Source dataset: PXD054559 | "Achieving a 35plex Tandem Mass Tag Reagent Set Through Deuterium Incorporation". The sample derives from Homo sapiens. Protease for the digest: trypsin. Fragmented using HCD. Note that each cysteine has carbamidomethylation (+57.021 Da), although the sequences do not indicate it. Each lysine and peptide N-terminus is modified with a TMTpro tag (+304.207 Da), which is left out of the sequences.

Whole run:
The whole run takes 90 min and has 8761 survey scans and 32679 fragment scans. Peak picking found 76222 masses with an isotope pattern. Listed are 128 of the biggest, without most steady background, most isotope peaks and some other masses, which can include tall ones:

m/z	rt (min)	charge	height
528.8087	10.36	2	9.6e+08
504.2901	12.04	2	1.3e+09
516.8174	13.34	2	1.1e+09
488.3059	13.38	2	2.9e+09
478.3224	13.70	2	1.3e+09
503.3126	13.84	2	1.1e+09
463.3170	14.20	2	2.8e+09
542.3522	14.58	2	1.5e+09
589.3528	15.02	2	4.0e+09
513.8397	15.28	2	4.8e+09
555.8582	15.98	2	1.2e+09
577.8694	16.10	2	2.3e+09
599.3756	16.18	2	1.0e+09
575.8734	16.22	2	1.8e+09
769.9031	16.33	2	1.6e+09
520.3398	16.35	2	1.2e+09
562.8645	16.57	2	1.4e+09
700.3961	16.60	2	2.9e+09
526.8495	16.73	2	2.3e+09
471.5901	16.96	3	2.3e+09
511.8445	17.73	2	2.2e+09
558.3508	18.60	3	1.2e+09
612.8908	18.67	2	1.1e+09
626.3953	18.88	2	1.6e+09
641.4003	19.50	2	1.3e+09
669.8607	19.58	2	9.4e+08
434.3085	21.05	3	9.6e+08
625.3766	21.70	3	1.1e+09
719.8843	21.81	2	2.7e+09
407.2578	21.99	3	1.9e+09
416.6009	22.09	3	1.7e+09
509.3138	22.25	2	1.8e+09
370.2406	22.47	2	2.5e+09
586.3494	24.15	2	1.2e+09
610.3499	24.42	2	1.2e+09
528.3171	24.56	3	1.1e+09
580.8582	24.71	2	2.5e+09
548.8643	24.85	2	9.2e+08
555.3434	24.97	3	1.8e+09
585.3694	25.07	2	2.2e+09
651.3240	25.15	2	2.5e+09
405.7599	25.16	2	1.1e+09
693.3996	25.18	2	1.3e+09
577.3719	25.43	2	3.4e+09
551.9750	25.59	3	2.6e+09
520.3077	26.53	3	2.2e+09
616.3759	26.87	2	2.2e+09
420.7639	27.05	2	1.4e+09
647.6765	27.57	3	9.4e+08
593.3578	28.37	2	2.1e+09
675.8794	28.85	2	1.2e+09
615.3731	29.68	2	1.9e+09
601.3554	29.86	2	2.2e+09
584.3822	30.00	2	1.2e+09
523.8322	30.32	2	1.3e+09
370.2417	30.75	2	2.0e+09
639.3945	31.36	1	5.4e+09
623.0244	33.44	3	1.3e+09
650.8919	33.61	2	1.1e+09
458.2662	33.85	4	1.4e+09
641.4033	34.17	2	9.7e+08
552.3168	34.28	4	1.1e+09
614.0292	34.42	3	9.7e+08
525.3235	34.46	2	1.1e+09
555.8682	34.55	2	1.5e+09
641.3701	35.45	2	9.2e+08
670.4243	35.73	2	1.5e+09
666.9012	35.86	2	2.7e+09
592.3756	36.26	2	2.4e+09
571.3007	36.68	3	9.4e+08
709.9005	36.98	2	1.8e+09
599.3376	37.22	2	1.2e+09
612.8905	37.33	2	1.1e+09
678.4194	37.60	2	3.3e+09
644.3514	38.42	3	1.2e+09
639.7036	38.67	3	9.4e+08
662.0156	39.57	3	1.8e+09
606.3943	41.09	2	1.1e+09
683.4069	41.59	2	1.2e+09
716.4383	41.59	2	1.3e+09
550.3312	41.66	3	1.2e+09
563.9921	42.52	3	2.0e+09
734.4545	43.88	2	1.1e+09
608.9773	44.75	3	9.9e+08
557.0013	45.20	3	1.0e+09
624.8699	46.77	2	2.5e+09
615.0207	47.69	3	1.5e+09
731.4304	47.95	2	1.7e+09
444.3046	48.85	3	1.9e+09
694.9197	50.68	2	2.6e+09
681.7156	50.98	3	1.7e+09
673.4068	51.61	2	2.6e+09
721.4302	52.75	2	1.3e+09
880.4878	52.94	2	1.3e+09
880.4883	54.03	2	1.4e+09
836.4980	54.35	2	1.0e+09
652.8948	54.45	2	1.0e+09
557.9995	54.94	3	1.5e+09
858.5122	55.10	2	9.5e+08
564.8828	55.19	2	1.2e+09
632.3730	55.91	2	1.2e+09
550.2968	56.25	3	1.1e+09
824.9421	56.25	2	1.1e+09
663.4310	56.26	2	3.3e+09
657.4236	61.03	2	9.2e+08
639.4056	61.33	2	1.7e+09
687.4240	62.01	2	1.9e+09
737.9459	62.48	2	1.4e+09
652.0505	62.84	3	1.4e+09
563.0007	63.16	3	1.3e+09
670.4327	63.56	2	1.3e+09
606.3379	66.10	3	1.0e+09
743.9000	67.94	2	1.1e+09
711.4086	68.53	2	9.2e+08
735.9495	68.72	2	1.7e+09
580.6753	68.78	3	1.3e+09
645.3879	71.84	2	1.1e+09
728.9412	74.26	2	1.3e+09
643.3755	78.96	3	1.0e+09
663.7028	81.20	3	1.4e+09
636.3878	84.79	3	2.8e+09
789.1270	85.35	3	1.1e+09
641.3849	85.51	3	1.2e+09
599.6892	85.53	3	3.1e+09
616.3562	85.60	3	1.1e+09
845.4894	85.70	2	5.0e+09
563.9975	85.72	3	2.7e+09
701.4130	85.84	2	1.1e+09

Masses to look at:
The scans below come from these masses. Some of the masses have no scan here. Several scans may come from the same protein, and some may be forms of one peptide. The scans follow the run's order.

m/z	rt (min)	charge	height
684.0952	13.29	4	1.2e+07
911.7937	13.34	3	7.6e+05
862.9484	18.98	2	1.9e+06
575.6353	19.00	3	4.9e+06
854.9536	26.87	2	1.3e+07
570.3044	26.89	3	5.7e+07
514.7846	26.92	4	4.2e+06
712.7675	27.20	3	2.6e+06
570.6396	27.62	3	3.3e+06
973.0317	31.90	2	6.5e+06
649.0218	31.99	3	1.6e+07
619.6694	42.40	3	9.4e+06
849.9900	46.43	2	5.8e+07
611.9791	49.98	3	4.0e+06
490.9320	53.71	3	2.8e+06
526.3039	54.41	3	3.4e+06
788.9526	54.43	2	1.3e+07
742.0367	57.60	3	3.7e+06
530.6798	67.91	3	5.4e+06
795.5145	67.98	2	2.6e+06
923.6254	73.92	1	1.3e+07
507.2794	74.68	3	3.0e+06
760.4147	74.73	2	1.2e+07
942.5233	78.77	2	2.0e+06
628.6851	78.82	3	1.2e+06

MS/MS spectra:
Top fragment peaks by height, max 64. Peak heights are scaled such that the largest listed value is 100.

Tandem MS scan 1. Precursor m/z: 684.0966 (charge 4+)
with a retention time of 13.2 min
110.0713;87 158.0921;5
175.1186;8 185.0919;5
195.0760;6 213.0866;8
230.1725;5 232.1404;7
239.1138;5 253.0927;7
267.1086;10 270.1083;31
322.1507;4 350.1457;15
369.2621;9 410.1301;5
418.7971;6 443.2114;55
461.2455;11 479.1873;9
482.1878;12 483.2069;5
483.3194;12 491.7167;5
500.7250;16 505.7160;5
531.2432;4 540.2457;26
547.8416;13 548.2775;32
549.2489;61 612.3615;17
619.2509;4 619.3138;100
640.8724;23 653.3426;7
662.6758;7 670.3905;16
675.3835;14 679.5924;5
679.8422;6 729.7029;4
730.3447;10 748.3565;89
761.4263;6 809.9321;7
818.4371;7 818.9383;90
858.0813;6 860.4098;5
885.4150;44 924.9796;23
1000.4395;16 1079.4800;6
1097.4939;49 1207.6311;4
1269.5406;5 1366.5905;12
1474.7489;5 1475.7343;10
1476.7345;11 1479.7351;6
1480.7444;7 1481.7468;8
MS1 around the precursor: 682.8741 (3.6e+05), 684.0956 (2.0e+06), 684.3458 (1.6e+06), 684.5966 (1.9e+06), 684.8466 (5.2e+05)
Marked peaks: imm H at 110.0713 | y1-NH3 at 158.0921 | y1 at 175.1186 | internal SP at 185.0919 | internal DP at 213.0866 | y2 at 232.1404 | internal HE-CO at 239.1138 | internal DH at 253.0927 | internal HE at 267.1086 | internal PGD at 270.1083 | internal PDH at 350.1457 | b1 2+ at 369.2621 | b2 2+ at 418.7971 | y8 2+ at 443.2114 | y4 at 461.2455 | internal PDHE at 479.1873 | internal PGDPD at 482.1878 | b3 2+ at 483.3194 | y9-H2O 2+ at 491.7167 | y9 2+ at 500.7250 | y5-NH3 at 531.2432 | y10-H2O 2+ at 540.2457 | b4 2+ at 547.8416 | y5 at 548.2775 | y10 2+ at 549.2489 | b5 2+ at 612.3615 | y6 at 619.3138 | b6 2+ at 640.8724 | b13 3+ at 662.6758 | b7-H2O 2+ at 675.3835 | p-H2O 4+ at 679.5924 | p-NH3 4+ at 679.8422 | y7-H2O at 730.3447 | y7 at 748.3565 | b9 2+ at 761.4263 | b10-H2O 2+ at 809.9321 | b10 2+ at 818.9383 | y8 at 885.4150 | b12 2+ at 924.9796 | y9 at 1000.4395 | y10-H2O at 1079.4800 | y10 at 1097.4939 | y12 at 1269.5406 | y13 at 1366.5905
Assignment: KVEEEGSPGDPDHEASTQGR
Certainty: 0.99
From: Opioid growth factor receptor (OGFR, Q9NZT2)

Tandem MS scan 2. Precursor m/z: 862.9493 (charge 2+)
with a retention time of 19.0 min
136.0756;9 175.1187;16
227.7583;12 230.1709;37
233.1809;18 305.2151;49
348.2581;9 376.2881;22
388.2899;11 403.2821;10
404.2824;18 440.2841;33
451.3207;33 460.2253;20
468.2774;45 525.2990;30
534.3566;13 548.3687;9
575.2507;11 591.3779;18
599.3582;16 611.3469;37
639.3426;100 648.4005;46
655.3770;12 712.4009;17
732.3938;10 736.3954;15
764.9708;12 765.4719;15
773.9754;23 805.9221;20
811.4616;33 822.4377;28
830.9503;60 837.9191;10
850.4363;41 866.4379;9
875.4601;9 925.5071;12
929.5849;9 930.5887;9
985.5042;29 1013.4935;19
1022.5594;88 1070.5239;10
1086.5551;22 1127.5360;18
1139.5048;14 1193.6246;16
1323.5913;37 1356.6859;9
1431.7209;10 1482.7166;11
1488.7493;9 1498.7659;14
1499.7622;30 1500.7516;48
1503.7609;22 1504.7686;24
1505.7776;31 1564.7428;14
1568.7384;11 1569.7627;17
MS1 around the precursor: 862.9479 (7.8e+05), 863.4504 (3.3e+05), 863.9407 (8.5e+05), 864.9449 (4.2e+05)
Marked peaks: imm Y at 136.0756 | whole tag at 305.2151 | a1 at 440.2841 | y1 at 451.3207 | b1 at 468.2774 | b2 at 525.2990 | y2-CH4SO at 534.3566 | y3-CH4SO at 591.3779 | a3 at 611.3469 | b3 at 639.3426 | y4-CH4SO at 648.4005 | y3 at 655.3770 | y4 at 712.4009 | b4 at 736.3954 | y5-CH4SO at 811.4616 | a5 at 822.4377 | p-CH4SO 2+ at 830.9503 | b5 at 850.4363 | y5 at 875.4601 | y6-CH4SO at 925.5071 | a6 at 985.5042 | b6 at 1013.4935 | y7-CH4SO at 1022.5594 | b7 at 1070.5239 | y7 at 1086.5551 | b8 at 1127.5360 | y9-CH4SO at 1193.6246
Assignment: YGNPNYGGM[Oxidation]K
Certainty: 0.99
From: Nuclear cap-binding protein subunit 3 (NCBP3, Q53F19)

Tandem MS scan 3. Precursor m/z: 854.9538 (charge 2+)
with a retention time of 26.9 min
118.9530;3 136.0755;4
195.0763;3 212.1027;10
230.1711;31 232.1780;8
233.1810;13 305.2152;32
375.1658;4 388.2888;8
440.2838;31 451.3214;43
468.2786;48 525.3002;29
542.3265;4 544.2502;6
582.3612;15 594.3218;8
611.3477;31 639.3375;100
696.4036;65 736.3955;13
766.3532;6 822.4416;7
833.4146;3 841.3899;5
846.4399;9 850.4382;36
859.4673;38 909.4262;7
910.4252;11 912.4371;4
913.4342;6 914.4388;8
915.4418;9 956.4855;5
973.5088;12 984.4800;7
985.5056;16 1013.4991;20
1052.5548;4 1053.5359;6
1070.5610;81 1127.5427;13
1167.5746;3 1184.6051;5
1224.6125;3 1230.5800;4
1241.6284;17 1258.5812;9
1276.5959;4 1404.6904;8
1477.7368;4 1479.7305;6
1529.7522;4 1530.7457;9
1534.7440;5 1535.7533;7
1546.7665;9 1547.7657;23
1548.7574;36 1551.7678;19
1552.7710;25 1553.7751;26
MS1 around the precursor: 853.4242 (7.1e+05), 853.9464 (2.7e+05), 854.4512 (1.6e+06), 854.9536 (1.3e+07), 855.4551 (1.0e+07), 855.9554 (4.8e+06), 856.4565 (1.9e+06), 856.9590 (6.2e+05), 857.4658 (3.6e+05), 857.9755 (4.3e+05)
Compared with scan 2, this peptide measures about 15.99 Da lighter. Shared peaks include scan 2's b1, b2, b3, b4, b5, b6, b8 and y1. Moved by the same mass: that scan's y4 to 696.4036, y5 to 859.4673, y7 to 1070.5610.
Marked peaks: imm Y at 136.0755 | internal NP at 212.1027 | whole tag at 305.2152 | internal PNY at 375.1658 | a1 at 440.2838 | y1 at 451.3214 | b1 at 468.2786 | b2 at 525.3002 | y2 at 582.3612 | a3 at 611.3477 | b3 at 639.3375 | y4 at 696.4036 | b4 at 736.3955 | a5 at 822.4416 | b5-NH3 at 833.4146 | p-NH3 2+ at 846.4399 | b5 at 850.4382 | y5 at 859.4673 | y6-NH3 at 956.4855 | y6 at 973.5088 | a6 at 985.5056 | b6 at 1013.4991 | y7-NH3 at 1053.5359 | y7 at 1070.5610 | b8 at 1127.5427 | y8-NH3 at 1167.5746 | y8 at 1184.6051 | y9 at 1241.6284 | b9 at 1258.5812
Assignment: YGNPNYGGMK
Certainty: 0.99
From: Nuclear cap-binding protein subunit 3 (NCBP3, Q53F19)

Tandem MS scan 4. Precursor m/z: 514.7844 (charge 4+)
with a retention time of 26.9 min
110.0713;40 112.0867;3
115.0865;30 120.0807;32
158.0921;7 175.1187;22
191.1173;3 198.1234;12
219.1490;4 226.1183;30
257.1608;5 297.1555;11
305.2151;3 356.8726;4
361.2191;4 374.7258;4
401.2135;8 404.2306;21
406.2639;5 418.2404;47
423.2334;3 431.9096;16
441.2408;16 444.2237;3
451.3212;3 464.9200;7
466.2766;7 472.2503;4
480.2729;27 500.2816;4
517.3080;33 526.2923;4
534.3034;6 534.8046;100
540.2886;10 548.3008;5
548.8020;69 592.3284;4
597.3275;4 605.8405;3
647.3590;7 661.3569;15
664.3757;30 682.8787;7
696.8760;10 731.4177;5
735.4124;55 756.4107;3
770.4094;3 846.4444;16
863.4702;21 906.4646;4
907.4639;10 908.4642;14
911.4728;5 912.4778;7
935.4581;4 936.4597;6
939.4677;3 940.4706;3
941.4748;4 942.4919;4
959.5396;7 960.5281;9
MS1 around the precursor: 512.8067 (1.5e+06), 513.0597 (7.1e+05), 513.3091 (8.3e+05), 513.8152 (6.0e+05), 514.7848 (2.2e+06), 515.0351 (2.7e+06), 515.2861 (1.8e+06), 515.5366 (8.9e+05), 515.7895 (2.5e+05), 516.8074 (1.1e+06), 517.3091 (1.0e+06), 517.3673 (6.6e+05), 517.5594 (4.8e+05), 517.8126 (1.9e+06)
Marked peaks: imm H at 110.0713 | imm R-NH3 at 112.0867 | imm F at 120.0807 | y1-NH3 at 158.0921 | y1 at 175.1187 | internal PQ-CO at 198.1234 | internal PQ at 226.1183 | y2-NH3 at 257.1608 | internal PQA at 297.1555 | whole tag at 305.2151 | y3 at 361.2191 | b3 2+ at 374.7258 | y4-NH3 at 401.2135 | b1 at 406.2639 | y4 at 418.2404 | y8-H2O 2+ at 423.2334 | b8 3+ at 441.2408 | internal PQAF at 444.2237 | b9 3+ at 464.9200 | y9-NH3 2+ at 472.2503 | b5 2+ at 480.2729 | y5-NH3 at 500.2816 | y5 at 517.3080 | b6-NH3 2+ at 540.2886 | b6 2+ at 548.8020 | b7 2+ at 597.3275 | b8 2+ at 661.3569 | y6 at 664.3757 | b9 2+ at 696.8760 | b3-NH3 at 731.4177 | y7 at 735.4124 | b10 2+ at 770.4094 | y8-NH3 at 846.4444 | y8 at 863.4702 | b5 at 959.5396 | y9 at 960.5281
Assignment: TWRPNHPQAFVGSVR
Certainty: 0.99
From: Thyroid transcription factor 1-associated protein 26 (CCDC59, Q9P031)

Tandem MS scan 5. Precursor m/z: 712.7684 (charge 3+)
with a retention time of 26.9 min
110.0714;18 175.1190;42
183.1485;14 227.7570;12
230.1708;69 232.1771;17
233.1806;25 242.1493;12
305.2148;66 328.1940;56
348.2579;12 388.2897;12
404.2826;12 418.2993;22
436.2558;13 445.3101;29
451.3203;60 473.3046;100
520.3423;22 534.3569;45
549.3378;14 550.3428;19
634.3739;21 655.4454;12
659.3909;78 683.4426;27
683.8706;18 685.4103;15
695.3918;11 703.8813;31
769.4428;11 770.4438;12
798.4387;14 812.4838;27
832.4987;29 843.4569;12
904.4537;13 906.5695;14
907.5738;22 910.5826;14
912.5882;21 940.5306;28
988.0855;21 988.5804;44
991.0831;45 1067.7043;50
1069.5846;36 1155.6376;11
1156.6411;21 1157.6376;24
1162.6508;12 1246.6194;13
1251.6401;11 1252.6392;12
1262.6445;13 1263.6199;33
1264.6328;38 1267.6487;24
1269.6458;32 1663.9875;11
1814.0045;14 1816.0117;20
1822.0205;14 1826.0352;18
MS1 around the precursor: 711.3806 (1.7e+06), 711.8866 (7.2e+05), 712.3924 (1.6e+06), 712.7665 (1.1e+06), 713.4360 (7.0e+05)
Marked peaks: whole tag at 305.2148 | a2 at 445.3101 | y1 at 451.3203 | b2 at 473.3046 | y4 2+ at 534.3569 | a4 at 655.4454 | b4 at 683.4426 | b5 at 812.4838 | y9 2+ at 832.4987 | y4 at 1067.7043 | b7 at 1069.5846 | y9 at 1663.9875
Assignment: PAPIEQEPSKK
Certainty: 0.99
From: Serine--tRNA ligase, cytoplasmic (SARS1, P49591)

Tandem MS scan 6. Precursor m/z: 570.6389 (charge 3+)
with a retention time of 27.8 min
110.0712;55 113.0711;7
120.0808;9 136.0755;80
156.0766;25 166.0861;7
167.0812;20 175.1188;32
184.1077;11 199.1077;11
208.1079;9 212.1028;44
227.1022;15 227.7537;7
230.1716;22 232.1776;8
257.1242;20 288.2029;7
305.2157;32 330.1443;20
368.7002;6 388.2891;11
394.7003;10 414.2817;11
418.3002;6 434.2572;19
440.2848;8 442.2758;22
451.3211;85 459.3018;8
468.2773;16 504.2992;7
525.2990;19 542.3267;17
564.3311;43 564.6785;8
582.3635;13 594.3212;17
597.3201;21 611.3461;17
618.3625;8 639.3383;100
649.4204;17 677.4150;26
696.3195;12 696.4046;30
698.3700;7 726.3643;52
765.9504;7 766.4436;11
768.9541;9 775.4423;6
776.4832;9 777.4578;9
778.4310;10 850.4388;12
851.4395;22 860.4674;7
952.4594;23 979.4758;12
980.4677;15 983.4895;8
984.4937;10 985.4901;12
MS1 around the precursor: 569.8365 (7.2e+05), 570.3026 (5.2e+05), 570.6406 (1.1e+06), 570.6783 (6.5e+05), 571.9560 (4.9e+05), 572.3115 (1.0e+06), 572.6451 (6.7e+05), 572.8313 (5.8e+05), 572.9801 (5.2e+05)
Marked peaks: imm Y at 136.0755 | whole tag at 305.2157 | a1 at 440.2848 | y1 at 451.3211 | b1 at 468.2773 | b2 at 525.2990 | y2 at 582.3635 | a3 at 611.3461 | b3 at 639.3383 | y4 at 696.4046 | b5 at 850.4388 | b5 iso1 at 851.4395
Assignment: YGNPNYGGMK picked at isotope +1
Certainty: 0.99
From: Nuclear cap-binding protein subunit 3 (NCBP3, Q53F19)

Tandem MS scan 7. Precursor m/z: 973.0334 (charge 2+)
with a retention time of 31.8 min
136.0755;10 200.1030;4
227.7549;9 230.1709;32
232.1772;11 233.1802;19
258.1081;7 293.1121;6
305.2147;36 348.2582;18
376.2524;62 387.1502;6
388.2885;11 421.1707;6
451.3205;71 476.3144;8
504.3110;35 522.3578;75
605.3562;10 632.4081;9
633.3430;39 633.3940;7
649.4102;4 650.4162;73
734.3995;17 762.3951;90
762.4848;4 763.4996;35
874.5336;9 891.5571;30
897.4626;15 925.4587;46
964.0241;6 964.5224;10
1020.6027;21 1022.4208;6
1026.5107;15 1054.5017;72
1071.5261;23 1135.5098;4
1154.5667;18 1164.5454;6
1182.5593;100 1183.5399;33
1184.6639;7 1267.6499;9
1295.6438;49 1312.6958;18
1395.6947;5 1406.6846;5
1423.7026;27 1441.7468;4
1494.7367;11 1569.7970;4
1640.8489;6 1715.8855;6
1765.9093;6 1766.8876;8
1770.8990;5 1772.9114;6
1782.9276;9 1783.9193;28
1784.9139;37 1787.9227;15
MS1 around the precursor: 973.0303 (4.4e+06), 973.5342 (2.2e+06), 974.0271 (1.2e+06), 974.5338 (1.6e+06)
Marked peaks: imm Y at 136.0755 | internal QA at 200.1030 | internal QE at 258.1081 | internal EY at 293.1121 | whole tag at 305.2147 | a1 at 348.2582 | b1 at 376.2524 | internal QEE at 387.1502 | internal YEQ at 421.1707 | y1 at 451.3205 | a2 at 476.3144 | b2 at 504.3110 | y2 at 522.3578 | a3 at 605.3562 | y3-H2O at 632.4081 | y3-NH3 at 633.3940 | y3 at 650.4162 | a4 at 734.3995 | b4 at 762.3951 | y4 at 763.4996 | y5-NH3 at 874.5336 | y5 at 891.5571 | a5 at 897.4626 | b5 at 925.4587 | p-H2O 2+ at 964.0241 | p-NH3 2+ at 964.5224 | y6 at 1020.6027 | a6 at 1026.5107 | b6 at 1054.5017 | a7 at 1154.5667 | b7-H2O at 1164.5454 | b7 at 1182.5593 | a8 at 1267.6499 | b8 at 1295.6438 | y8 at 1312.6958 | b9-NH3 at 1406.6846 | b9 at 1423.7026 | y9 at 1441.7468 | b10 at 1494.7367 | y10 at 1569.7970
Assignment: AQEEYEQIQAK
Certainty: 0.99
From: Thyroid transcription factor 1-associated protein 26 (CCDC59, Q9P031)

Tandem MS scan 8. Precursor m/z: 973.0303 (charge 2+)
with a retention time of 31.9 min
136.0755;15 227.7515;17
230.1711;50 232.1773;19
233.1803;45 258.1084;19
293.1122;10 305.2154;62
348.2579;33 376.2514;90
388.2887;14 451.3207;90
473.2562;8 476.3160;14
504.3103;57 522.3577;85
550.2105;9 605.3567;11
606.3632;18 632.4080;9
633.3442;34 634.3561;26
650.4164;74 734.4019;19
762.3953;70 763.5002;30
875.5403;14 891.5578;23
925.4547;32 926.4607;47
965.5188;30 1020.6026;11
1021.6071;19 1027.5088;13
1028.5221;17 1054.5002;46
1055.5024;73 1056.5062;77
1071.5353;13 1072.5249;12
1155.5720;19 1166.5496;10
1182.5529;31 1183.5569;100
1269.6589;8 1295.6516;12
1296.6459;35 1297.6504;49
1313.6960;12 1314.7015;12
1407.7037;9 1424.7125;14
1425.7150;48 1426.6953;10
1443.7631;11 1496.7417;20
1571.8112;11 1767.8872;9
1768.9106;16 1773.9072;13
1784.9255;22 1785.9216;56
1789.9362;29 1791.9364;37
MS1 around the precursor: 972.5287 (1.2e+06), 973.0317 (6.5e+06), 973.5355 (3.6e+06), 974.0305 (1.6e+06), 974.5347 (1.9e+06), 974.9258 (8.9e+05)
Same precursor as scan 7 and at about the same time. Shared peaks include scan 7's b7, b8, y1, y2, y3, y4, y5 and y6.
Marked peaks: imm Y at 136.0755 | whole tag at 305.2154 | a1 at 348.2579 | b1 at 376.2514 | y1 at 451.3207 | a2 at 476.3160 | b2 at 504.3103 | y2 at 522.3577 | internal QEEY at 550.2105 | a3 at 605.3567 | y3-H2O at 632.4080 | y3 at 650.4164 | a4 at 734.4019 | b4 at 762.3953 | y4 at 763.5002 | y5 at 891.5578 | b5 at 925.4547 | y6 at 1020.6026 | b6 at 1054.5002 | b7 at 1182.5529 | b8 at 1295.6516 | y9-NH3 at 1424.7125
Assignment: AQEEYEQIQAK
Certainty: 0.99
From: Thyroid transcription factor 1-associated protein 26 (CCDC59, Q9P031)

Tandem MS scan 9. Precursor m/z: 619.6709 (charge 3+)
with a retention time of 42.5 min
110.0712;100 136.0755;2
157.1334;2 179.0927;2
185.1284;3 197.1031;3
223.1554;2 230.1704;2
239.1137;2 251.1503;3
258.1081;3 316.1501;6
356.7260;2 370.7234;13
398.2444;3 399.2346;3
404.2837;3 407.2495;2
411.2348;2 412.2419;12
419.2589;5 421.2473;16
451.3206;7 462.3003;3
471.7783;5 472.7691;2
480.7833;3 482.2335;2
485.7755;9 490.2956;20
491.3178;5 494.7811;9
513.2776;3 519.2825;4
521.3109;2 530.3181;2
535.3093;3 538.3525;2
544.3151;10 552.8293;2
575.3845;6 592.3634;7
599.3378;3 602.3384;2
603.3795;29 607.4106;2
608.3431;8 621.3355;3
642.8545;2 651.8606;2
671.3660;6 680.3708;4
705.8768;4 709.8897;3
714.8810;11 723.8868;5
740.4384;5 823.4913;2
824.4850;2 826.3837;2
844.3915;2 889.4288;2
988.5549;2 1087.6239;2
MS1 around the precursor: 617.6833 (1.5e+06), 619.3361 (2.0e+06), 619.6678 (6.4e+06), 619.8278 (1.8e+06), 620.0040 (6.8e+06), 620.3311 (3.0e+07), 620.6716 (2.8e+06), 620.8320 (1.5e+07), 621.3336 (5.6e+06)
Marked peaks: imm H at 110.0712 | internal AI-CO at 157.1334 | internal AI at 185.1284 | internal IH-CO at 223.1554 | internal HT at 239.1137 | internal IH at 251.1503 | b4 2+ at 370.7234 | y4 at 411.2348 | b5-H2O 2+ at 412.2419 | b1 at 419.2589 | b5 2+ at 421.2473 | a2 at 462.3003 | b6-H2O 2+ at 485.7755 | b2 at 490.2956 | b6 2+ at 494.7811 | b7-H2O 2+ at 535.3093 | b7 2+ at 544.3151 | a3 at 575.3845 | b8-H2O 2+ at 599.3378 | b3 at 603.3795 | b8 2+ at 608.3431 | b9-H2O 2+ at 642.8545 | b9 2+ at 651.8606 | b10-H2O 2+ at 671.3660 | b10 2+ at 680.3708 | b11-H2O 2+ at 714.8810 | b11 2+ at 723.8868 | b4 at 740.4384 | b6 at 988.5549 | b7 at 1087.6239
Assignment: NAIHTFVQSGSHLAA
Certainty: 0.99
From: Catalase (CAT, P04040)

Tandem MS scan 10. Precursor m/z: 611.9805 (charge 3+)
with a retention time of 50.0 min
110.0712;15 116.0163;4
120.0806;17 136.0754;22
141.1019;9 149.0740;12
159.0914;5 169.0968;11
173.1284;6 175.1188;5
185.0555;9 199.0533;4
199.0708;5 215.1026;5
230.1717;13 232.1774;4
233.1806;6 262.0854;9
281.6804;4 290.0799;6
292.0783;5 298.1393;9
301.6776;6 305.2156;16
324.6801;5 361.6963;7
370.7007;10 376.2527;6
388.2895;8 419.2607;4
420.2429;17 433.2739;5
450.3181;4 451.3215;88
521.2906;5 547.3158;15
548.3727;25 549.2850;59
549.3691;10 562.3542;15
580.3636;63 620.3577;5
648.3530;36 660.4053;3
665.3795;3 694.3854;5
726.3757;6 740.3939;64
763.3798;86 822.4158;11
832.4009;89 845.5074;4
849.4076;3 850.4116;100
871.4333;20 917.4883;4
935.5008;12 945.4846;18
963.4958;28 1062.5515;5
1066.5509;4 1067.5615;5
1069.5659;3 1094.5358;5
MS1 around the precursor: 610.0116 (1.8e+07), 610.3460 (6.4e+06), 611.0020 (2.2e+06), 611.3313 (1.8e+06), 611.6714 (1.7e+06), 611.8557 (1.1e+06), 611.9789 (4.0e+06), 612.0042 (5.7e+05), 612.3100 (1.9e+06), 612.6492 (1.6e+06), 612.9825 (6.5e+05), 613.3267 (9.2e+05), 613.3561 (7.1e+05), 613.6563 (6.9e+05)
Marked peaks: internal VD at 215.1026 | internal CE-CO at 262.0854 | y2-H2O 2+ at 281.6804 | internal CE at 290.0799 | internal MC at 292.0783 | whole tag at 305.2156 | y3-H2O 2+ at 361.6963 | y3 2+ at 370.7007 | b1 at 420.2429 | y1 at 451.3215 | a2 at 521.2906 | b2 at 549.2850 | y2-H2O at 562.3542 | y2 at 580.3636 | a3 at 620.3577 | b3 at 648.3530 | y3 at 740.3939 | b4 at 763.3798 | a5 at 822.4158 | b5-H2O at 832.4009 | b5 at 850.4116 | y4 at 871.4333 | a6 at 935.5008 | b6-H2O at 945.4846 | b6 at 963.4958 | b7 at 1094.5358
Assignment: DEVDSLMCEK
Certainty: 0.99
From: Serine/threonine-protein kinase N2 (PKN2, Q16513)

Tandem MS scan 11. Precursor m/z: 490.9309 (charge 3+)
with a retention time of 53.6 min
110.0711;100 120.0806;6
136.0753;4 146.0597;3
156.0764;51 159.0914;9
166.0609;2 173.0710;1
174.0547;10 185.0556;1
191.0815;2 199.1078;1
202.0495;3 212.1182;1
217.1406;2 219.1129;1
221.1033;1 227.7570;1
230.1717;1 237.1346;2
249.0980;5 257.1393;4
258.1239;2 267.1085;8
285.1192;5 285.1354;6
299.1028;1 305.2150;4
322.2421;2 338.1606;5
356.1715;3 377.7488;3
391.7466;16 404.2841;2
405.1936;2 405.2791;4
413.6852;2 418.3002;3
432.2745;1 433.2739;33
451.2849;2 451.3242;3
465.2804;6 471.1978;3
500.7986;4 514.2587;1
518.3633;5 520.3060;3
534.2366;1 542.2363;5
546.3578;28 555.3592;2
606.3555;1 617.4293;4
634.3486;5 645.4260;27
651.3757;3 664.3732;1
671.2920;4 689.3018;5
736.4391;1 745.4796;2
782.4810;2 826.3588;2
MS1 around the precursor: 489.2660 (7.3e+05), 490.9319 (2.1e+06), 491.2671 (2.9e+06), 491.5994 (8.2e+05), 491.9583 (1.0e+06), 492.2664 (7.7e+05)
Marked peaks: imm H at 110.0711 | imm F at 120.0806 | y1 at 156.0764 | imm W at 159.0914 | internal FA at 219.1129 | internal VH at 237.1346 | internal HF-CO at 257.1393 | internal AW at 258.1239 | y2-H2O at 267.1085 | y2 at 285.1192 | internal HF at 285.1354 | whole tag at 305.2150 | internal HFA at 356.1715 | b4 2+ at 391.7466 | internal FAW at 405.1936 | a1 at 405.2791 | y6 2+ at 413.6852 | b1 at 433.2739 | b5 2+ at 465.2804 | y3 at 471.1978 | b6 2+ at 500.7986 | a2 at 518.3633 | internal FAWE at 534.2366 | y4 at 542.2363 | b2 at 546.3578 | a3 at 617.4293 | b3 at 645.4260 | y5-H2O at 671.2920 | y5 at 689.3018 | b4 at 782.4810 | y6 at 826.3588
Assignment: QLVHFAWEH
Certainty: 0.99
From: Opioid growth factor receptor (OGFR, Q9NZT2)

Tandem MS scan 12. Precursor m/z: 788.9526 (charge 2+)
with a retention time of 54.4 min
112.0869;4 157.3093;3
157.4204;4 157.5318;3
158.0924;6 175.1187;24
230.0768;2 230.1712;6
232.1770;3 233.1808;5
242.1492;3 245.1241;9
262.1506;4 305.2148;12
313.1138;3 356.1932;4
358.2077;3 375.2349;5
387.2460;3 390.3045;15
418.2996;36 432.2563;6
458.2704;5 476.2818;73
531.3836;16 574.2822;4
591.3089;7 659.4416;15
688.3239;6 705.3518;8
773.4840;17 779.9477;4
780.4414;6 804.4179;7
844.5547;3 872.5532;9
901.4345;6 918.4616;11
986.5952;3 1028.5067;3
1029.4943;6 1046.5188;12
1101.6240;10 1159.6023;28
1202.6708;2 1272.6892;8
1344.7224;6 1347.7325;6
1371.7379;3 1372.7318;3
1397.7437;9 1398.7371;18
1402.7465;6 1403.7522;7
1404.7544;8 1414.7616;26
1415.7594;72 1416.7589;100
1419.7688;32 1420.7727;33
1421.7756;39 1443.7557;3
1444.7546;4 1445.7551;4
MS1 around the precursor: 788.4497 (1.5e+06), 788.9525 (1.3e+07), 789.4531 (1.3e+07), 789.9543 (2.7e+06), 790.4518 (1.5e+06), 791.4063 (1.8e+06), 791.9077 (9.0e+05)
Marked peaks: imm R-NH3 at 112.0869 | y1-NH3 at 158.0924 | y1 at 175.1187 | internal ND at 230.0768 | internal LQ at 242.1492 | y2-NH3 at 245.1241 | y2 at 262.1506 | whole tag at 305.2148 | internal LQN at 356.1932 | y3-NH3 at 358.2077 | y3 at 375.2349 | a1 at 390.3045 | b1 at 418.2996 | y4-H2O at 458.2704 | y4 at 476.2818 | b2 at 531.3836 | y5-NH3 at 574.2822 | y5 at 591.3089 | b3 at 659.4416 | y6-NH3 at 688.3239 | y6 at 705.3518 | b4 at 773.4840 | p-H2O 2+ at 779.9477 | p-NH3 2+ at 780.4414 | y7 at 804.4179 | a5 at 844.5547 | b5 at 872.5532 | y8-NH3 at 901.4345 | y8 at 918.4616 | b6 at 986.5952 | y9-H2O at 1028.5067 | y9-NH3 at 1029.4943 | y9 at 1046.5188 | b7 at 1101.6240 | y10 at 1159.6023 | b8 at 1202.6708
Assignment: LLQNVNDTLSR
Certainty: 0.99
From: E3 ubiquitin-protein ligase TRIM38 (TRIM38, O00635)

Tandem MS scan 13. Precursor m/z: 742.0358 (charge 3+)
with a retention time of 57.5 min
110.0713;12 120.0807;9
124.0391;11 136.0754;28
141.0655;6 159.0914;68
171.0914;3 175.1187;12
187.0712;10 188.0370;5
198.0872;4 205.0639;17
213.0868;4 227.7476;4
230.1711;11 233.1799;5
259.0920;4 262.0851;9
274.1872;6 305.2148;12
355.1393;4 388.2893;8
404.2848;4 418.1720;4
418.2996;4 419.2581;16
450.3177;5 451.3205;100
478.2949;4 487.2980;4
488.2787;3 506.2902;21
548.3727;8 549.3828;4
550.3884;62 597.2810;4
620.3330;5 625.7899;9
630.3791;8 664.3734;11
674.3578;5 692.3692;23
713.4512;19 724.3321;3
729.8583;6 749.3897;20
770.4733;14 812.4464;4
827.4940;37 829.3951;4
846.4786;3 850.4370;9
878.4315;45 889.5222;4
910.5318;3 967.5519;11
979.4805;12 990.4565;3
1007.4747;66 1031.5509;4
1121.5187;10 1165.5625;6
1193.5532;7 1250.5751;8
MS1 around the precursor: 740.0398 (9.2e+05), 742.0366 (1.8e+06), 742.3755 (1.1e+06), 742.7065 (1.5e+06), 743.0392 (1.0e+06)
Marked peaks: imm Y at 136.0754 | imm W at 159.0914 | internal GE at 187.0712 | internal GM[Oxidation] at 205.0639 | internal EE at 259.0920 | internal GM[Oxidation]G at 262.0851 | whole tag at 305.2148 | b1 at 419.2581 | y1 at 451.3205 | a2 at 478.2949 | b2-H2O at 488.2787 | b2 at 506.2902 | y2 at 550.3884 | a3 at 664.3734 | b3-H2O at 674.3578 | b3 at 692.3692 | y3 at 713.4512 | b4 at 749.3897 | y4 at 770.4733 | y5 at 827.4940 | a5 at 850.4370 | b5 at 878.4315 | y6-CH4SO at 910.5318 | y7-CH4SO at 967.5519 | a6 at 979.4805 | b6-NH3 at 990.4565 | b6 at 1007.4747 | y7 at 1031.5509 | a7 at 1165.5625 | b7 at 1193.5532 | b8 at 1250.5751
Assignment: NSWGEEWGM[Oxidation]GGYVK
Certainty: 0.99
From: Procathepsin L (CTSL, P07711)

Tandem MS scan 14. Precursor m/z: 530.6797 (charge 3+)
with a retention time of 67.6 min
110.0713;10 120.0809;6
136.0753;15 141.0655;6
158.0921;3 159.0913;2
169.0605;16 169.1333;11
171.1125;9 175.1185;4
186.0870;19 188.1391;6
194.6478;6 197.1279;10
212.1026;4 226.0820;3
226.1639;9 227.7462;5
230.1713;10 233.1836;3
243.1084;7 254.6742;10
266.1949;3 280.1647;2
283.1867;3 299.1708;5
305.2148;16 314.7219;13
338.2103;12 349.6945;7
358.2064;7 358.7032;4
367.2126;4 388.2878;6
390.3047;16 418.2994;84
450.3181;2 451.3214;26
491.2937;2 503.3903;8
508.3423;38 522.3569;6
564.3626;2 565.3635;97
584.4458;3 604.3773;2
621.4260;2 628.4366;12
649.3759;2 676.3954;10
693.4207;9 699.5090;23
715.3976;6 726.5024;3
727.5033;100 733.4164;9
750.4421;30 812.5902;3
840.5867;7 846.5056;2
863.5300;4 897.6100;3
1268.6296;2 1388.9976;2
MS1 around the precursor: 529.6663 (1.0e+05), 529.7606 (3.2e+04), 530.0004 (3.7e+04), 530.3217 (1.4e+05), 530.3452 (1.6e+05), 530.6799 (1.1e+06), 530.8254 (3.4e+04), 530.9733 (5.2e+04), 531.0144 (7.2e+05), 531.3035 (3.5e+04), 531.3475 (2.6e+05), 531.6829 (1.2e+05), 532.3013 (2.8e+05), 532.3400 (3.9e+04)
Marked peaks: internal GQ-CO at 158.0921 | internal PV-CO at 169.1333 | internal IG at 171.1125 | internal GQ at 186.0870 | internal PV at 197.1279 | y1 2+ at 226.1639 | internal GQG at 243.1084 | y2 2+ at 254.6742 | y3 2+ at 283.1867 | internal IGQ at 299.1708 | whole tag at 305.2148 | y5-NH3 2+ at 367.2126 | a1 at 390.3047 | b1 at 418.2994 | y1 at 451.3214 | a2 at 503.3903 | y2 at 508.3423 | y3 at 565.3635 | b3 at 628.4366 | y4-NH3 at 676.3954 | y4 at 693.4207 | a4 at 699.5090 | b4 at 727.5033 | y5-NH3 at 733.4164 | y5 at 750.4421 | a5 at 812.5902 | b5 at 840.5867 | y6-NH3 at 846.5056 | y6 at 863.5300 | b6 at 897.6100
Assignment: IIPVIGQGGK
Certainty: 0.99
From: High affinity cAMP-specific and IBMX-insensitive 3',5'-cyclic phosphodiesterase 8A (PDE8A, O60658)

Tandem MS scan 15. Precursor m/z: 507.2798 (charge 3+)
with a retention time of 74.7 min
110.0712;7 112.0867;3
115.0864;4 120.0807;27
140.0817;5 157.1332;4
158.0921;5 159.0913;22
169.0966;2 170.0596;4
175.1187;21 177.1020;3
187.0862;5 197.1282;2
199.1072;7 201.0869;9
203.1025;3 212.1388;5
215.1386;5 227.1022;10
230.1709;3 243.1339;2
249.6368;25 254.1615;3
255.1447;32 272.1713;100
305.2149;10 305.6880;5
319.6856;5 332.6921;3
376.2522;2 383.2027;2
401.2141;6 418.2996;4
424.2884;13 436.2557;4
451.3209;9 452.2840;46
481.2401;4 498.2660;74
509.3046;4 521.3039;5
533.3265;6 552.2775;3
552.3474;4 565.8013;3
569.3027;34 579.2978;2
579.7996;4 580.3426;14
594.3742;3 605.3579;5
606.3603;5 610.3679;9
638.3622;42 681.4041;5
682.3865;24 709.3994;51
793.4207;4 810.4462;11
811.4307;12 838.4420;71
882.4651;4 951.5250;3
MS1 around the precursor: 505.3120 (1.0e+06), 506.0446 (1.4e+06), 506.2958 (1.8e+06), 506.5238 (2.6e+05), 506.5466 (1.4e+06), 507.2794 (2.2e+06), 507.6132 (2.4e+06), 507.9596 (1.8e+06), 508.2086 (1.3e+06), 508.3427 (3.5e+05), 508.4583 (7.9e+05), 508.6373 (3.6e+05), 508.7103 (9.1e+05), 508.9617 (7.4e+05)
Marked peaks: imm R-NH3 at 112.0867 | imm F at 120.0807 | y1-NH3 at 158.0921 | imm W at 159.0913 | internal AP at 169.0966 | y1 at 175.1187 | internal PE-CO at 199.1072 | internal AE at 201.0869 | internal EL-CO at 215.1386 | internal PE at 227.1022 | internal EL at 243.1339 | y4 2+ at 249.6368 | y2-H2O at 254.1615 | y2-NH3 at 255.1447 | y2 at 272.1713 | whole tag at 305.2149 | y6-H2O 2+ at 332.6921 | y3-H2O at 383.2027 | y3 at 401.2141 | a1 at 424.2884 | b1 at 452.2840 | y4-NH3 at 481.2401 | y4 at 498.2660 | y5-NH3 at 552.2775 | y5 at 569.3027 | a2 at 610.3679 | b2 at 638.3622 | a3 at 681.4041 | y6 at 682.3865 | b3 at 709.3994 | y7-H2O at 793.4207 | a4 at 810.4462 | y7 at 811.4307 | b4 at 838.4420 | y8 at 882.4651 | b5 at 951.5250
Assignment: FWAELAPEPR
Certainty: 0.99
From: UDP-N-acetylhexosamine pyrophosphorylase-like protein 1 (UAP1L1, Q3KQV9)

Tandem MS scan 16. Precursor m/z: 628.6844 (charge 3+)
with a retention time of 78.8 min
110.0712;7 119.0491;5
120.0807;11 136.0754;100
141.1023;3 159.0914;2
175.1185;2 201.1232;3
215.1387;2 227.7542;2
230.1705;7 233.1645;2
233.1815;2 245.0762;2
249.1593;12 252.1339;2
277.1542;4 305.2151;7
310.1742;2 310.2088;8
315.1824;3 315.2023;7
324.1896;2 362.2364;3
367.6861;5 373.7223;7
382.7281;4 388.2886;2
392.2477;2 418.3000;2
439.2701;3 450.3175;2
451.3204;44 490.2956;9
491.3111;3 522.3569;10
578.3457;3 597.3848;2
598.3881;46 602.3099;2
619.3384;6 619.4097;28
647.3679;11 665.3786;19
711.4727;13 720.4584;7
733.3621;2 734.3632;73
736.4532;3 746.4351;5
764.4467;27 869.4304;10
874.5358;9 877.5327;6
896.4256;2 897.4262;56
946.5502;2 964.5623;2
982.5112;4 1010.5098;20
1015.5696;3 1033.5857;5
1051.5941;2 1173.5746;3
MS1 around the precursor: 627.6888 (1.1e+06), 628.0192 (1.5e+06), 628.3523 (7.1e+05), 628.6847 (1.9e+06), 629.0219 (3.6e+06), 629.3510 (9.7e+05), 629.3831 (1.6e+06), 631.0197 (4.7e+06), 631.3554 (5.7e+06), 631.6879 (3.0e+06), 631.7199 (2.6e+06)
Marked peaks: imm F at 120.0807 | imm Y at 136.0754 | internal ED at 245.0762 | internal YI-CO at 249.1593 | internal YI at 277.1542 | whole tag at 305.2151 | b1 at 362.2364 | y1 at 451.3204 | b2 at 490.2956 | y2 at 598.3881 | b3-NH3 at 602.3099 | b3 at 619.3384 | y3 at 711.4727 | b4 at 734.3632 | a5 at 869.4304 | y4 at 874.5358 | b5 at 897.4262 | a6 at 982.5112 | b6 at 1010.5098 | b7 at 1173.5746
Assignment: GQEDYIYLFK
Certainty: 0.99
From: Kelch-like protein 23 (KLHL23, Q8NBE8)

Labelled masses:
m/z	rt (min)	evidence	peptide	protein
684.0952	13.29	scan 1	KVEEEGSPGDPDHEASTQGR	OGFR
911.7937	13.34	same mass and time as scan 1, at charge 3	KVEEEGSPGDPDHEASTQGR	OGFR
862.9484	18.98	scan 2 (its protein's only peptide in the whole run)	YGNPNYGGM[Oxidation]K	NCBP3 (rests on one peptide)
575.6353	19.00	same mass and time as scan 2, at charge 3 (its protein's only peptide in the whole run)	YGNPNYGGM[Oxidation]K	NCBP3 (rests on one peptide)
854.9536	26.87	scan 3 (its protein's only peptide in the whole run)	YGNPNYGGMK	NCBP3 (rests on one peptide)
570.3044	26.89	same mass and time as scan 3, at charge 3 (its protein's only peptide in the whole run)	YGNPNYGGMK	NCBP3 (rests on one peptide)
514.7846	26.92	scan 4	TWRPNHPQAFVGSVR	CCDC59
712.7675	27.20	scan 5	PAPIEQEPSKK	SARS1
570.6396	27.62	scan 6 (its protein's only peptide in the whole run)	YGNPNYGGMK picked at isotope +1	NCBP3 (rests on one peptide)
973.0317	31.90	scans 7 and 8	AQEEYEQIQAK	CCDC59
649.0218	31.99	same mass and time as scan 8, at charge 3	AQEEYEQIQAK	CCDC59
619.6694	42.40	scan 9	NAIHTFVQSGSHLAA	CAT
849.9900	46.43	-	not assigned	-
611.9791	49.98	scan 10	DEVDSLMCEK	PKN2
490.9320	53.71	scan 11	QLVHFAWEH	OGFR
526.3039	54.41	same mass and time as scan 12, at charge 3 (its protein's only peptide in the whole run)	LLQNVNDTLSR	TRIM38 (rests on one peptide)
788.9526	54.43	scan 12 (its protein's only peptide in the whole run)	LLQNVNDTLSR	TRIM38 (rests on one peptide)
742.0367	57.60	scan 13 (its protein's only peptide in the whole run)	NSWGEEWGM[Oxidation]GGYVK	CTSL (rests on one peptide)
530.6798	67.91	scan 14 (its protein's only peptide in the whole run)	IIPVIGQGGK	PDE8A (rests on one peptide)
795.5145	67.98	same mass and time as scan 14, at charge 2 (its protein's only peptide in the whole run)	IIPVIGQGGK	PDE8A (rests on one peptide)
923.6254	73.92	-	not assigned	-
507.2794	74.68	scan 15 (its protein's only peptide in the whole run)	FWAELAPEPR	UAP1L1 (rests on one peptide)
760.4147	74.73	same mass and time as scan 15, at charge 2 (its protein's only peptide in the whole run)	FWAELAPEPR	UAP1L1 (rests on one peptide)
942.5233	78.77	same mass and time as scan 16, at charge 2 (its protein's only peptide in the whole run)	GQEDYIYLFK	KLHL23 (rests on one peptide)
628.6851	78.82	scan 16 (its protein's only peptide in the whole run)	GQEDYIYLFK	KLHL23 (rests on one peptide)

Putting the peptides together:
- Scans 1 and 11: 2 peptides of Opioid growth factor receptor (OGFR, Q9NZT2). These scans cover residues 269-277 and 309-328 of its 677 residues.
- Scans 4, 7 and 8: 2 peptides of Thyroid transcription factor 1-associated protein 26 (CCDC59, Q9P031). These scans cover residues 36-50 and 172-182 of its 241 residues.